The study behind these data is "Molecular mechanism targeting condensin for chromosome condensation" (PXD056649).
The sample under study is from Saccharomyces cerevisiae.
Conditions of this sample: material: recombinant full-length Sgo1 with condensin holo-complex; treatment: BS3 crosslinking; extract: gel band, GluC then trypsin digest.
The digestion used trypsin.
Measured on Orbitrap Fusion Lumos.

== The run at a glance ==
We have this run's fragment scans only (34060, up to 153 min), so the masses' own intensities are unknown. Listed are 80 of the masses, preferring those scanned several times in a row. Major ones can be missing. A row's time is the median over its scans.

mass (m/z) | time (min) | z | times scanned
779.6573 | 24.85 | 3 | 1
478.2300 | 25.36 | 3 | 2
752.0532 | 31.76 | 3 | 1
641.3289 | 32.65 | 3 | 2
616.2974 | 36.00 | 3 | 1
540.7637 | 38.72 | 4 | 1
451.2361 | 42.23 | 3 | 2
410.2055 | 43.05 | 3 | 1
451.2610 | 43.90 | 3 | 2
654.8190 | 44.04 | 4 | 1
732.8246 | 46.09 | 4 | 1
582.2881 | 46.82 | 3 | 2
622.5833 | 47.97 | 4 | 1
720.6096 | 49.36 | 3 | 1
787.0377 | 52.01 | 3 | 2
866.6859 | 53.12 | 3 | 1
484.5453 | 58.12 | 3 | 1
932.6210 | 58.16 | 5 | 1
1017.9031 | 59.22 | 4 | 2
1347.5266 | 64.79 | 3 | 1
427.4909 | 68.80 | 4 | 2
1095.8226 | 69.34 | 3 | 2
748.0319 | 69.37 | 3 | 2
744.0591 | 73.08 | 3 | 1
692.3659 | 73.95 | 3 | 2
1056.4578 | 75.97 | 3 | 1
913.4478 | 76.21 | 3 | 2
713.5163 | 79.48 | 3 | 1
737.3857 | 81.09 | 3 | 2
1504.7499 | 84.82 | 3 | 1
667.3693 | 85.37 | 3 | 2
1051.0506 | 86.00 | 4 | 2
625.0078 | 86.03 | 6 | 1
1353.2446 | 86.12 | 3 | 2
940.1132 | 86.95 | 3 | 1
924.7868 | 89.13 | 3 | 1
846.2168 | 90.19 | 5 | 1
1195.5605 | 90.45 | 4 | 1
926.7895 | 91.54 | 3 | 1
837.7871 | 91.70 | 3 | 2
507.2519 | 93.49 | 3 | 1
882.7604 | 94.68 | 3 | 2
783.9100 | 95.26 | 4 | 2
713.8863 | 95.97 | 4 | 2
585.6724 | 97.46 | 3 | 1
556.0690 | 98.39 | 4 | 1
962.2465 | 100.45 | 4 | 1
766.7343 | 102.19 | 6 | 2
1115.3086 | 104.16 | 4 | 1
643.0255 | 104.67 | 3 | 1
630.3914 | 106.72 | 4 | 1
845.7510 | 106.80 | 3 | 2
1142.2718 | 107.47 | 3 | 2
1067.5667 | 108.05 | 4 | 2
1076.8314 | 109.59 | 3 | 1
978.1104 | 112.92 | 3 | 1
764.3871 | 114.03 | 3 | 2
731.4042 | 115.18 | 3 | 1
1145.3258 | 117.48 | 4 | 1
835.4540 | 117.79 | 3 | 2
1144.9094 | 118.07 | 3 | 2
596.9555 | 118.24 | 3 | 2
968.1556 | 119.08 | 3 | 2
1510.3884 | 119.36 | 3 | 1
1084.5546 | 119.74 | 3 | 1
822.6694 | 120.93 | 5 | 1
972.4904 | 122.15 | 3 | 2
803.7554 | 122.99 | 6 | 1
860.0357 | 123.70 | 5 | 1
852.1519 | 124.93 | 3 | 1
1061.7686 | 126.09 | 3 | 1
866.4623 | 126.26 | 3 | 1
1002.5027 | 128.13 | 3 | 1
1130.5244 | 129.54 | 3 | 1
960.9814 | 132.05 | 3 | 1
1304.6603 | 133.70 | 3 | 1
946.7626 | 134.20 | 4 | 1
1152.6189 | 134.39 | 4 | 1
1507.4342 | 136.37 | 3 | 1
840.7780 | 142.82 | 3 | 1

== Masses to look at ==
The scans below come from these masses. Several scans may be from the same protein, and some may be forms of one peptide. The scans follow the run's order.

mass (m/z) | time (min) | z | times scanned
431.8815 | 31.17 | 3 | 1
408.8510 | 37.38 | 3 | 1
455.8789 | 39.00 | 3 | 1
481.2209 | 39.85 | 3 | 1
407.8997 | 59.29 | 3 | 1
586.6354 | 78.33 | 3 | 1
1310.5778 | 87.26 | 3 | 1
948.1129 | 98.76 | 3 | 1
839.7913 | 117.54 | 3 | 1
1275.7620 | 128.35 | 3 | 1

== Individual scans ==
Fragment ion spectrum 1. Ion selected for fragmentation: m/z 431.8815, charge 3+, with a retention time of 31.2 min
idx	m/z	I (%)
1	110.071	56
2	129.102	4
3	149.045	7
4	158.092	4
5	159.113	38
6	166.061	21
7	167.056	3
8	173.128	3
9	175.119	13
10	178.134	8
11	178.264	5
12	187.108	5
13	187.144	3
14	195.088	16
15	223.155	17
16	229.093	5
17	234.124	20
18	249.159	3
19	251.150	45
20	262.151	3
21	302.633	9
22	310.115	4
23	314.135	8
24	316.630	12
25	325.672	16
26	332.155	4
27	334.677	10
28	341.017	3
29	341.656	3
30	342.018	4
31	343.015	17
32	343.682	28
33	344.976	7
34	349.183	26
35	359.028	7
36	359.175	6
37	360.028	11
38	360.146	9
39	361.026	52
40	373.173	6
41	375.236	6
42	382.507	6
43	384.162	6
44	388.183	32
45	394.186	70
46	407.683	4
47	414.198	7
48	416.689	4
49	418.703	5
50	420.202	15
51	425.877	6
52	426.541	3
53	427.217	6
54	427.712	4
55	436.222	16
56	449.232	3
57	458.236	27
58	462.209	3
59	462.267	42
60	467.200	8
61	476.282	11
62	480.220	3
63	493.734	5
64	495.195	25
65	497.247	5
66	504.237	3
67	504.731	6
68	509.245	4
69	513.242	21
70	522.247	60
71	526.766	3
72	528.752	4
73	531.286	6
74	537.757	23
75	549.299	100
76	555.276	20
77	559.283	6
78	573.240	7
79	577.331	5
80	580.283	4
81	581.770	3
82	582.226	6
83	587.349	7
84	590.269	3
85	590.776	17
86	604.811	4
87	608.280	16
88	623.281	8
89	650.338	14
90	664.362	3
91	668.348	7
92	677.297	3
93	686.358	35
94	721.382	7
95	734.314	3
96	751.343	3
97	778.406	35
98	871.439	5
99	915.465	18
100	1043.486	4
Fragment ions: 175.119 y1 +R; 262.151 y2 +S; 349.183 y3 +S; 462.267 y4 +I; 549.299 y5 +S; 686.358 y6 +H; 343.682 y6^2+; 871.439 y8 +GQ; 436.222 y8^2+; 493.734 y9^2+ +D; 1043.486 y10 +G; 522.247 y10^2+; 590.776 y11^2+ +H; 394.186 y11^3+; 251.150 b2 +LH; 480.220 b5 +GDG; 608.280 b6 +Q; 373.173 b7^2+ +H; 416.689 b8^2+ +S; 158.092 y1-NH3; 332.155 y3-NH3; 531.286 y5-H2O; 668.348 y6-H2O; 334.677 y6-H2O^2+; 427.217 y8-H2O^2+; 427.712 y8-NH3^2+; 513.242 y10-H2O^2+; 581.770 y11-H2O^2+; 462.209 b5-H2O; 590.269 b6-H2O; 407.683 b8-H2O^2+; 223.155 a2; 580.283 a6; 425.877 p-H2O^3+; 195.088 HG internal; 310.115 HGD internal; 110.071 Imm-H
Peptide call: LHGDGQHSISSR (confident)
Source protein: Protein IBD2 (IBD2, P53892)

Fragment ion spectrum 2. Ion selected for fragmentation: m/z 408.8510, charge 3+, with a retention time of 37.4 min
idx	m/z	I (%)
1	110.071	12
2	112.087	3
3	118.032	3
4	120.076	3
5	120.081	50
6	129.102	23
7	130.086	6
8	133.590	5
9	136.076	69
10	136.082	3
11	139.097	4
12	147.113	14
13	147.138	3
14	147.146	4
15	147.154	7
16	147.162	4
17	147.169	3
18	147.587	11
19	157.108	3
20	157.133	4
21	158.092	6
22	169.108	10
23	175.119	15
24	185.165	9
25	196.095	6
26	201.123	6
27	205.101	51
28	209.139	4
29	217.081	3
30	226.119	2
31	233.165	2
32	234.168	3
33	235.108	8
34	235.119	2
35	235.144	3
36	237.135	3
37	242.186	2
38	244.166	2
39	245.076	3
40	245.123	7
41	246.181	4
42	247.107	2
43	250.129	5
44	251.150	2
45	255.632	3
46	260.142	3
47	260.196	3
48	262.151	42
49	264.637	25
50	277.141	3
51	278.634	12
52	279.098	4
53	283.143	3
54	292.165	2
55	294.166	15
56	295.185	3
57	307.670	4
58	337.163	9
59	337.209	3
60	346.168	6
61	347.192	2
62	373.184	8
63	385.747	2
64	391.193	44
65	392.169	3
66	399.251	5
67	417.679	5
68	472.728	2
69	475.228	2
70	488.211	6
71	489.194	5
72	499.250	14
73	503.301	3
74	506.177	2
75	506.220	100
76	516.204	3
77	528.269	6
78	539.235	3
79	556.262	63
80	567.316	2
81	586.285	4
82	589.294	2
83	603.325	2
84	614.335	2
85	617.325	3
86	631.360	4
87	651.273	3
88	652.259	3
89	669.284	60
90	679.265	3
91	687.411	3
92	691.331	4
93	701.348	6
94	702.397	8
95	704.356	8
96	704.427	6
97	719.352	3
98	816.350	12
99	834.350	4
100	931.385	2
Fragment ions: 175.119 y1 +R; 262.151 y2 +S; 391.193 y3 +E; 506.220 y4 +D; 669.284 y5 +Y; 816.350 y6 +F; 931.385 y7 +D; 294.166 b2 +RH; 147.587 b2^2+; 205.101 b3^2+ +D; 556.262 b4 +F; 278.634 b4^2+; 834.350 b6 +YD; 417.679 b6^2+; 157.108 y1-H2O; 158.092 y1-NH3; 245.123 y2-NH3; 373.184 y3-H2O; 488.211 y4-H2O; 489.194 y4-NH3; 651.273 y5-H2O; 652.259 y5-NH3; 277.141 b2-NH3; 392.169 b3-NH3; 196.095 b3-H2O^2+; 539.235 b4-NH3; 528.269 a4; 217.081 ES internal; 245.076 DE internal; 279.098 YD internal; 110.071 Imm-H; 112.087 Imm-R-NH3; 120.081 Imm-F; 136.076 Imm-Y
Peptide call: RHDFYDESR (confident)
Source protein: Protein IBD2 (IBD2, P53892)

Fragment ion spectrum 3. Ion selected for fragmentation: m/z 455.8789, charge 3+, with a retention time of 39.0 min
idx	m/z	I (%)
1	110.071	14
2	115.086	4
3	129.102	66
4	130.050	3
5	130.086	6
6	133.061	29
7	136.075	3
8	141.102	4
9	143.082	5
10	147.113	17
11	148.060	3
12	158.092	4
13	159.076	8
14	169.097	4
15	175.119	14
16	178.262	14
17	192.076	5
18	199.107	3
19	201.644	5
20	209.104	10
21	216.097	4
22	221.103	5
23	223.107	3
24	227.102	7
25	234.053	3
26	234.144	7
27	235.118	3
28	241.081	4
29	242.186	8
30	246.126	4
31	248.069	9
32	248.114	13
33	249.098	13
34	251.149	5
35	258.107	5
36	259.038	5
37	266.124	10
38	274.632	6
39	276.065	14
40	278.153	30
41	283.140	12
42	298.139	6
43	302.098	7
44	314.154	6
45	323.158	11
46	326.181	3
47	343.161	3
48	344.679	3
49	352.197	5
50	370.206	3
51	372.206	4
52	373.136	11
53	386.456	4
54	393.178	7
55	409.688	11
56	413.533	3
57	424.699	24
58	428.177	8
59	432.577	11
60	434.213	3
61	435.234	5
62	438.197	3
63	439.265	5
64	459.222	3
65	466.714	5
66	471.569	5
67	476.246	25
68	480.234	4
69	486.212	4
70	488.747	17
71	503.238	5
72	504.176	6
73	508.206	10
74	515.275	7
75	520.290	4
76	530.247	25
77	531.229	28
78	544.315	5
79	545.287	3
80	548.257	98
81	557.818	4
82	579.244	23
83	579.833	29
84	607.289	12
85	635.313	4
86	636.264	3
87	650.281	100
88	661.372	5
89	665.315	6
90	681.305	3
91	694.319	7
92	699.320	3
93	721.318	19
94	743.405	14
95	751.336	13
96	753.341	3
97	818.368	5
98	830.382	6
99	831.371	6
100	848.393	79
Fragment ions: 147.113 y1 +K; 278.153 y2 +M; 393.178 y3 +D; 508.206 y4 +D; 579.244 y5 +A; 650.281 y6 +A; 721.318 y7 +A; 818.368 y8 +P; 409.688 y8^2+; 466.714 y9^2+ +N; 266.124 b2 +QH; 434.213 b4 +PA; 548.257 b5 +N; 274.632 b5^2+; 323.158 b6^2+ +P; 129.102 y1-H2O; 130.086 y1-NH3; 248.114 b2-H2O; 249.098 b2-NH3; 530.247 b5-H2O; 531.229 b5-NH3; 314.154 b6-H2O^2+; 699.320 b7-NH3; 115.086 AA-CO internal; 141.102 PA-CO internal; 143.082 AA internal; 169.097 PA internal; 235.118 HP internal; 258.107 AAD internal; 283.140 PAN internal; 302.098 ADD internal; 373.136 AADD internal; 110.071 Imm-H
Peptide call: QHPANPAAADDMK (confident)
Source protein: WD repeat-containing protein YPL247C (YPL247C, Q12523)
Looks chimeric with: DC[Carbamidomethyl]IKPGSMNQSK (3+), giving 234.144 y2; 276.065 b2; 476.246 y4; 607.289 y5; 694.319 y6; 751.336 y7; 848.393 y8

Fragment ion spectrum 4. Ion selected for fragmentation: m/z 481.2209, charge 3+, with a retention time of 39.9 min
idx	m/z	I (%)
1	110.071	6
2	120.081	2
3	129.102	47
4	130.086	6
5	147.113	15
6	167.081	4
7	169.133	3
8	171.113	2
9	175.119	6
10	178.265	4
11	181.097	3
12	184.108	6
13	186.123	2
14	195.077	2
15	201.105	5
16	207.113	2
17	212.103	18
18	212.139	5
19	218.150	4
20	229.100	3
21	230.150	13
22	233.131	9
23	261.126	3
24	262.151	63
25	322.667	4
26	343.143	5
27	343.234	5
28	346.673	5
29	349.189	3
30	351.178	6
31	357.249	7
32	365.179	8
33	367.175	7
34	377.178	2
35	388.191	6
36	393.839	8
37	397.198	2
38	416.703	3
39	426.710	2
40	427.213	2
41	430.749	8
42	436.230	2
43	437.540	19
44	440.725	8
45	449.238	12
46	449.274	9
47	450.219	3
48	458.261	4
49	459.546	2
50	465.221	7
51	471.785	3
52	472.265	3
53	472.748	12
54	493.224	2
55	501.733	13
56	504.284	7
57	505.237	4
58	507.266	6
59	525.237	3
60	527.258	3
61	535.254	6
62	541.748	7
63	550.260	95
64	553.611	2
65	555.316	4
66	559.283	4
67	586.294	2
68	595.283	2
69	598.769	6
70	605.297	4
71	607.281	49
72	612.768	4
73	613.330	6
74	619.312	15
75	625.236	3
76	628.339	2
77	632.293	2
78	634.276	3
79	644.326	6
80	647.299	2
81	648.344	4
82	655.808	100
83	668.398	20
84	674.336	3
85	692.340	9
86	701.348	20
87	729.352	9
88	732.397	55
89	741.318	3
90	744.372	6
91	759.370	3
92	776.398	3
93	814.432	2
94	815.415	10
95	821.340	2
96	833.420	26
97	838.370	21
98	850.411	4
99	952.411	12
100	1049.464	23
Fragment ions: 175.119 y1 +R; 262.151 y2 +S; 377.178 y3 +D; 505.237 y4 +Q; 634.276 y5 +E; 501.733 y8^2+ +PRD; 550.260 y9^2+ +P; 367.175 y9^3+; 607.281 y10^2+ +N; 655.808 y11^2+ +P; 437.540 y11^3+; 229.100 b2 +MP; 343.143 b3 +N; 493.224 y8-NH3^2+; 541.748 y9-NH3^2+; 598.769 y10-NH3^2+; 647.299 y11-NH3^2+; 201.105 a2; 595.283 PPRDE internal; 741.318 PRDEQD internal
Peptide call: MPNPPRDEQDSR (confident)
Source protein: Protein IBD2 (IBD2, P53892)

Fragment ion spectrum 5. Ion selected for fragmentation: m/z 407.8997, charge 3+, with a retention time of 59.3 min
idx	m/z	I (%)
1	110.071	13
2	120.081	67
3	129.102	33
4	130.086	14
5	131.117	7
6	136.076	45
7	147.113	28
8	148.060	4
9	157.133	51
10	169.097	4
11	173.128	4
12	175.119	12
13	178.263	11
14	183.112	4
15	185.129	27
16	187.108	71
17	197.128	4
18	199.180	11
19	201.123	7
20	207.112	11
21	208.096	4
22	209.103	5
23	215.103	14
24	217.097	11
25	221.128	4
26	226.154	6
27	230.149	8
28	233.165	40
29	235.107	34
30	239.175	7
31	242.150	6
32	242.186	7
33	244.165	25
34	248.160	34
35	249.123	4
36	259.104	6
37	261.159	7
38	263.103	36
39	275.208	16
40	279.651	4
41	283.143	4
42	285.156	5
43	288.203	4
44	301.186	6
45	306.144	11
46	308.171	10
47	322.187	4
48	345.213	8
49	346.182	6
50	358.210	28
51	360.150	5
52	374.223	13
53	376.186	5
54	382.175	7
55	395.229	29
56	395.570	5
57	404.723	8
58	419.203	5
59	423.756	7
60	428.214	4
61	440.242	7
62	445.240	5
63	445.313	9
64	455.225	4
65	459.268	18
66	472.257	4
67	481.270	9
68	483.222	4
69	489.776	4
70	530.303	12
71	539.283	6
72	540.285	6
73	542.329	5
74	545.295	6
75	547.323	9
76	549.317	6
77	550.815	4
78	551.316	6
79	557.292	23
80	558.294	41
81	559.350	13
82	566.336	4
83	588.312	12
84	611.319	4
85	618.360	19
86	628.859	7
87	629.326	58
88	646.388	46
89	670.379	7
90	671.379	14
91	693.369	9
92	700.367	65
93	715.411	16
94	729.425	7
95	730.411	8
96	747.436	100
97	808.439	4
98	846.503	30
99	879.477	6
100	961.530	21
Fragment ions: 147.113 y1 +K; 275.208 y2 +K; 445.313 y4 +GL; 559.350 y5 +N; 646.388 y6 +S; 747.436 y7 +T; 374.223 y7^2+; 846.503 y8 +V; 423.756 y8^2+; 961.530 y9 +D; 481.270 y9^2+; 261.159 b2 +IF; 376.186 b3 +D; 129.102 y1-H2O; 130.086 y1-NH3; 542.329 y5-NH3; 729.425 y7-H2O; 730.411 y7-NH3; 558.294 b5-H2O; 233.165 a2; 259.104 SNG internal; 285.156 NGL internal; 360.150 TSNG internal; 120.081 Imm-F
Peptide call: IFDVTSNGLKK (confident)
Source protein: Fatty acid synthase subunit beta (FAS1, P07149)

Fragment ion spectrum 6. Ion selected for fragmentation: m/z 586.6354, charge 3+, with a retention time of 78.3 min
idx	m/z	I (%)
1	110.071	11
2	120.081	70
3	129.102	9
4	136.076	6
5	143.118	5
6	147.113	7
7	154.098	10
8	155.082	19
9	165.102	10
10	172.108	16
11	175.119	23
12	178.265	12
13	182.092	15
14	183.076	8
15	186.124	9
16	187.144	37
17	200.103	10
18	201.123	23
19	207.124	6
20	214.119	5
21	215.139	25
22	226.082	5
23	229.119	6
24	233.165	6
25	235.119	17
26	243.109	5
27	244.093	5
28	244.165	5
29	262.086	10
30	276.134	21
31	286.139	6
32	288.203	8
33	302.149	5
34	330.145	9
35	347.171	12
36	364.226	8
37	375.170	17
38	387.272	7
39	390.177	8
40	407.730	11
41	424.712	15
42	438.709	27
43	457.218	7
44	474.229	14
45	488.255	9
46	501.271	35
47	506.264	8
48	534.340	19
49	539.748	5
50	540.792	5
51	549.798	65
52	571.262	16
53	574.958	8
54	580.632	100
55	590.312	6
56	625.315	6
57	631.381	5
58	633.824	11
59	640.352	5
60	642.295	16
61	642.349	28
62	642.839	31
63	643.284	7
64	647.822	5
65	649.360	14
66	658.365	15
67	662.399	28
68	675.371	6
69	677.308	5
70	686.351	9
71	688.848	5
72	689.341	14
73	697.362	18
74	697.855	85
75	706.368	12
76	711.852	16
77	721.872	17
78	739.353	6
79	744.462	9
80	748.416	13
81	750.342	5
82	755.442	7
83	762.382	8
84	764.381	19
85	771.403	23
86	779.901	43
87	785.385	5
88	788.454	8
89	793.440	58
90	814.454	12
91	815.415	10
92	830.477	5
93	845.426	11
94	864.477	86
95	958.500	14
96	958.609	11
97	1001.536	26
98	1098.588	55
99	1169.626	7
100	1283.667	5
Fragment ions: 175.119 y1 +R; 288.203 y2 +I; 387.272 y3 +V; 534.340 y4 +F; 662.399 y5 +Q; 793.440 y6 +M; 864.477 y7 +A; 1001.536 y8 +H; 501.271 y8^2+; 1098.588 y9 +P; 549.798 y9^2+; 1169.626 y10 +A; 1283.667 y11 +N; 706.368 y12^2+ +Q; 779.901 y13^2+ +F; 815.415 y14^2+ +A; 200.103 b2 +QA; 347.171 b3 +F; 633.824 y11-NH3^2+; 697.855 y12-NH3^2+; 182.092 b2-H2O; 183.076 b2-NH3; 330.145 b3-NH3; 457.218 b4-H2O; 571.262 b5-H2O; 642.295 b6-H2O; 643.284 b6-NH3; 739.353 b7-H2O; 438.709 b8-H2O^2+; 474.229 b9-H2O^2+; 539.748 b10-H2O^2+; 677.308 b12-H2O^2+; 172.108 a2; 580.632 p-H2O^3+; 207.124 PH-CO internal; 235.119 PH internal; 243.109 QN internal; 276.134 FQ internal; 390.177 FQN internal; 110.071 Imm-H; 120.081 Imm-F
Peptide call: QAFQNAPHAMQFVIR (confident)
Source protein: Protein IBD2 (IBD2, P53892)

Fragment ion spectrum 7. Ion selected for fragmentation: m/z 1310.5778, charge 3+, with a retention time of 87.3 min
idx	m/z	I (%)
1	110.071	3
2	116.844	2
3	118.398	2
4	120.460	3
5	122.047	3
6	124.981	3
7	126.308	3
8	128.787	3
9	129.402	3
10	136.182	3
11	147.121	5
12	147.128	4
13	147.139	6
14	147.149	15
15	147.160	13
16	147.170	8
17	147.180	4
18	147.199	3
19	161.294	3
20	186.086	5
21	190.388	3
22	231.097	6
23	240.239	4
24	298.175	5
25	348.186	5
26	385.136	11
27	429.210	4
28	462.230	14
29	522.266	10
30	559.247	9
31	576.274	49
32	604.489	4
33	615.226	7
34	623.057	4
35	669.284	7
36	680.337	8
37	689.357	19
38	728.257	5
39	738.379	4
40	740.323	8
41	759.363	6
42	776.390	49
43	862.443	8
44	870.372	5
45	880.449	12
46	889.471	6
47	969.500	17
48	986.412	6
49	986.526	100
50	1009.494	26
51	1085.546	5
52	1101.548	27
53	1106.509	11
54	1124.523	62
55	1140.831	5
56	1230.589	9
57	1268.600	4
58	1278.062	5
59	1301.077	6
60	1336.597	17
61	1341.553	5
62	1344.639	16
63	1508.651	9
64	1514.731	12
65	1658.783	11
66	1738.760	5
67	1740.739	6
Fragment ions: 348.186 y3 +NSK; 462.230 y4 +N; 576.274 y5 +N; 689.357 y6 +L; 776.390 y7 +S; 889.471 y8 +L; 986.526 y9 +P; 1101.548 y10 +D; 1230.589 y11 +E; 1344.639 y12 +N; 1514.731 y14 +GL; 1658.783 y16 +GS; 522.266 b5; 680.337 b7 +GT; 880.449 b9 +SL; 1009.494 b10 +E; 1124.523 b11 +D; 1336.597 b13 +PD; 1508.651 b15 +GD; 559.247 y5-NH3; 759.363 y7-NH3; 969.500 y9-NH3; 862.443 b9-H2O; 1106.509 b11-H2O; 1341.553 b28-NH3^2+; 186.086 GGA internal; 231.097 TE internal; 298.175 PSI internal; 385.136 DPDG internal; 429.210 SLNN internal; 615.226 PDGDTE internal; 110.071 Imm-H
Peptide call: SPSIHGTSLEDPDGDTEMTDGGAGSGLNEDPLSLNNNSK as its M+1 isotope (confident)
Source protein: WD repeat-containing protein YPL247C (YPL247C, Q12523)

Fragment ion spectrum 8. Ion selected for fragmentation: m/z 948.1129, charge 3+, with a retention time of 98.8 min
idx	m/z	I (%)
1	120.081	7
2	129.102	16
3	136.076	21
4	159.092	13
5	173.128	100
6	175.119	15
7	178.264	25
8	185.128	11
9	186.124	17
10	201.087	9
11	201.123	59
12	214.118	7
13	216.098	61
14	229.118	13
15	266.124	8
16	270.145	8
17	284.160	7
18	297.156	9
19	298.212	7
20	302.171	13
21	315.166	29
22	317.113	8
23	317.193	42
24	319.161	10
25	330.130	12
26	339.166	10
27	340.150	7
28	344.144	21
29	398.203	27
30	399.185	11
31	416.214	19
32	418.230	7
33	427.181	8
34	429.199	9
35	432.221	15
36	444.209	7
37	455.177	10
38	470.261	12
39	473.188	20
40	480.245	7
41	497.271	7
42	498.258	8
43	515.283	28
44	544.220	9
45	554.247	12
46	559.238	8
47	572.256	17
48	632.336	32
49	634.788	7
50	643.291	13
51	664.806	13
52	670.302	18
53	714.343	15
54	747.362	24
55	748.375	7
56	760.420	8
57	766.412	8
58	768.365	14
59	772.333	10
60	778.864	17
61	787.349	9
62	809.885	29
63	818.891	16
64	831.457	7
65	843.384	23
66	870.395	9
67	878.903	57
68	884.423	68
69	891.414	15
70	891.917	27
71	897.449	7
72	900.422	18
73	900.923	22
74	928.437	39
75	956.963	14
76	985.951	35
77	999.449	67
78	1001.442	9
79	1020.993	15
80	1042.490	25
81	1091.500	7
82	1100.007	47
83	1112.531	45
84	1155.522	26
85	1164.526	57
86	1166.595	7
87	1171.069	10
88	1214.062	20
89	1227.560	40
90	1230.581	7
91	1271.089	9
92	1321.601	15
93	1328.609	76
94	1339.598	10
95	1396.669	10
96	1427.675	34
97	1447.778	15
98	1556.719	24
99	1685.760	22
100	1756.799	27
Fragment ions: 175.119 y1 +R; 317.193 y3 +AA; 432.221 y4 +D; 632.336 y6 +TV; 747.362 y7 +D; 884.423 y8 +H; 999.449 y9 +D; 1112.531 y10 +I; 1227.560 y11 +D; 1328.609 y12 +T; 664.806 y12^2+; 1427.675 y13 +V; 714.343 y13^2+; 1556.719 y14 +E; 778.864 y14^2+; 1685.760 y15 +E; 843.384 y15^2+; 1756.799 y16 +A; 878.903 y16^2+; 928.437 y17^2+ +V; 985.951 y18^2+ +D; 1042.490 y19^2+ +L; 1100.007 y20^2+ +D; 1164.526 y21^2+ +E; 1214.062 y22^2+ +V; 1271.089 y23^2+ +N; 1321.601 y24^2+ +T; 201.123 b2 +TV; 302.171 b3 +T; 416.214 b4 +N; 515.283 b5 +V; 870.395 y16-NH3^2+; 1091.500 y20-NH3^2+; 1155.522 y21-H2O^2+; 284.160 b3-H2O; 398.203 b4-H2O; 399.185 b4-NH3; 497.271 b5-H2O; 498.258 b5-NH3; 173.128 a2; 186.124 NV-CO internal; 201.087 AE internal; 214.118 NV internal; 216.098 TN internal; 229.118 VE internal; 297.156 VTN-H2O internal; 315.166 VTN internal; 330.130 AEE internal; 344.144 VED internal; 429.199 VAEE internal; 444.209 TNVE internal; 473.188 EDLD internal
Peptide call: TVTNVEDLDVAEEVTDIDHDTVDAAR (confident)
Source protein: Protein IBD2 (IBD2, P53892)

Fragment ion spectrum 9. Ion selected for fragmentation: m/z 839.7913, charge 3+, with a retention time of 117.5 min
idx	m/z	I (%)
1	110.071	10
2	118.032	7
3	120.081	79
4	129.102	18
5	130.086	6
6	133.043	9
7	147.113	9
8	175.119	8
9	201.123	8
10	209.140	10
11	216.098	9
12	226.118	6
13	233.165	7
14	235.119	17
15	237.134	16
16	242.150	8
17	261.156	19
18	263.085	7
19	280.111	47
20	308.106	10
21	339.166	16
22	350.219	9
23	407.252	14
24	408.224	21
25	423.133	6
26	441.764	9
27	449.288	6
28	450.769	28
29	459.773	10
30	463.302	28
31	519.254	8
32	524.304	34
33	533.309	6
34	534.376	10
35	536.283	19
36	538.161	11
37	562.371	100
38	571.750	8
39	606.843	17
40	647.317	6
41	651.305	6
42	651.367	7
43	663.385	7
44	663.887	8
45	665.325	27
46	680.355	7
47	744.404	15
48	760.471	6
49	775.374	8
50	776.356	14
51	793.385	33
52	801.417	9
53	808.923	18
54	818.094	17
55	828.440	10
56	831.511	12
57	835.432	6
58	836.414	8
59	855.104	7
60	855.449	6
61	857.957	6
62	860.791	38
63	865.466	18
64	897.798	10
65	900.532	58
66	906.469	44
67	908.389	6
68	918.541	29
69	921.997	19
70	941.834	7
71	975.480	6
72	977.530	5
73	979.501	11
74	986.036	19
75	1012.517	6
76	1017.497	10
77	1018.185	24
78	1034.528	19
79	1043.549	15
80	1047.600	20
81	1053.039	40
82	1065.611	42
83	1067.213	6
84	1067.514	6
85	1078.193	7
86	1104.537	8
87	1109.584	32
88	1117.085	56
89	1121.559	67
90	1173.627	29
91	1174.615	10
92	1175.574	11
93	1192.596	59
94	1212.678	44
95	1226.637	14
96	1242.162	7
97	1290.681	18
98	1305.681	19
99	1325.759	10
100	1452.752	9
Fragment ions: 147.113 y1 +K; 261.156 y2 +N; 408.224 y3 +F; 536.283 y4 +Q; 665.325 y5 +E; 793.385 y6 +Q; 906.469 y7 +L; 1034.528 y8 +Q; 1121.559 y9 +S; 1192.596 y10 +A; 1305.681 y11 +I; 1452.752 y12 +F; 237.134 b2 +HV; 350.219 b3 +L; 463.302 b4 +L; 562.371 b5 +V; 760.471 b7 +PT; 831.511 b8 +A; 918.541 b9 +S; 459.773 b9^2+; 1065.611 b10 +F; 533.309 b10^2+; 1212.678 b11 +F; 606.843 b11^2+; 1325.759 b12 +I; 663.385 b12^2+; 129.102 y1-H2O; 130.086 y1-NH3; 519.254 y4-NH3; 647.317 y5-H2O; 775.374 y6-H2O; 776.356 y6-NH3; 1017.497 y8-NH3; 1104.537 y9-NH3; 1175.574 y10-NH3; 407.252 b8-H2O^2+; 900.532 b9-H2O; 450.769 b9-H2O^2+; 1047.600 b10-H2O; 524.304 b10-H2O^2+; 209.140 a2; 534.376 a5; 216.098 SQ internal; 242.150 QL internal; 110.071 Imm-H; 120.081 Imm-F; 663.887 b12^2+ 13C
Peptide call: HVLLVPTASFFIASQLQEQFNK (confident)
Source protein: Fatty acid synthase subunit beta (FAS1, P07149)

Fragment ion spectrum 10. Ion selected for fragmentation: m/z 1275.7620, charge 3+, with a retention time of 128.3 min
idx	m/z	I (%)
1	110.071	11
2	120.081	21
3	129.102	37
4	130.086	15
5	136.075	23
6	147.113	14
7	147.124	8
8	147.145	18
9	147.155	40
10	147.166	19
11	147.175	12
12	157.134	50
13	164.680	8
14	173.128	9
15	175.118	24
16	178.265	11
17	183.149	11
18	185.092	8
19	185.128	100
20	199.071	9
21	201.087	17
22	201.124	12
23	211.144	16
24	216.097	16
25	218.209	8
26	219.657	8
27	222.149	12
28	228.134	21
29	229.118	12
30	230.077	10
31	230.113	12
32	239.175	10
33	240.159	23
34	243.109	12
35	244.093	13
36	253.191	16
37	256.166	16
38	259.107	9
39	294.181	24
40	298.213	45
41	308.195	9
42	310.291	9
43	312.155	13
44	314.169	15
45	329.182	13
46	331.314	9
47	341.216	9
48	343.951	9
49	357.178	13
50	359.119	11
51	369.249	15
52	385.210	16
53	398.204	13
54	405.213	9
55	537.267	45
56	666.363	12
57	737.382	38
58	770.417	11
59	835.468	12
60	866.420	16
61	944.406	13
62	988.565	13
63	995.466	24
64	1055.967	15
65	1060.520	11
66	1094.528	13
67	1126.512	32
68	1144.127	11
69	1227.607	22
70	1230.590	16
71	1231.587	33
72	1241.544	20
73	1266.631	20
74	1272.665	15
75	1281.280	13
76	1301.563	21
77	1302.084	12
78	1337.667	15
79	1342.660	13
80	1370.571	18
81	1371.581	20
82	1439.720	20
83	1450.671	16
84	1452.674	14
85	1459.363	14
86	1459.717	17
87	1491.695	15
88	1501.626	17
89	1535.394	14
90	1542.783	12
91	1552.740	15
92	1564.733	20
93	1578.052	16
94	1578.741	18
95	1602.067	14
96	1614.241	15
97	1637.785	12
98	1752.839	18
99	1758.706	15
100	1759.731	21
Fragment ions: none made
Peptide call: not identified

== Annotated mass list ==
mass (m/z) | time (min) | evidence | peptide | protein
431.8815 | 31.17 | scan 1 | LHGDGQHSISSR | IBD2
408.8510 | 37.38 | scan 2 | RHDFYDESR | IBD2
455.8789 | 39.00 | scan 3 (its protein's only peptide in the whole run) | QHPANPAAADDMK | YPL247C (rests on one peptide)
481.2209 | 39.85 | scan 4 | MPNPPRDEQDSR | IBD2
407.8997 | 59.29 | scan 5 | IFDVTSNGLKK | FAS1
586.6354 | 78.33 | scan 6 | QAFQNAPHAMQFVIR | IBD2
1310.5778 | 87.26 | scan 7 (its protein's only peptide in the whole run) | SPSIHGTSLEDPDGDTEMTDGGAGSGLNEDPLSLNNNSK as its M+1 isotope | YPL247C (rests on one peptide)
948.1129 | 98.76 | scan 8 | TVTNVEDLDVAEEVTDIDHDTVDAAR | IBD2
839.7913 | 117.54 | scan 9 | HVLLVPTASFFIASQLQEQFNK | FAS1
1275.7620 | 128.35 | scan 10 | unassigned | -

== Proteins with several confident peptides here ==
- Scans 1, 2, 4, 6 and 8: 5 peptides of Protein IBD2 (IBD2, P53892). These scans cover residues 49-63, 197-234, 250-258 and 336-347 of its 351 residues.
- Scans 3 and 7: 2 peptides of WD repeat-containing protein YPL247C (YPL247C, Q12523). These scans cover residues 226-238 and 438-476 of its 523 residues.
- Scans 5 and 9: 2 peptides of Fatty acid synthase subunit beta (FAS1, P07149). These scans cover residues 18-39 and 547-557 of its 2051 residues.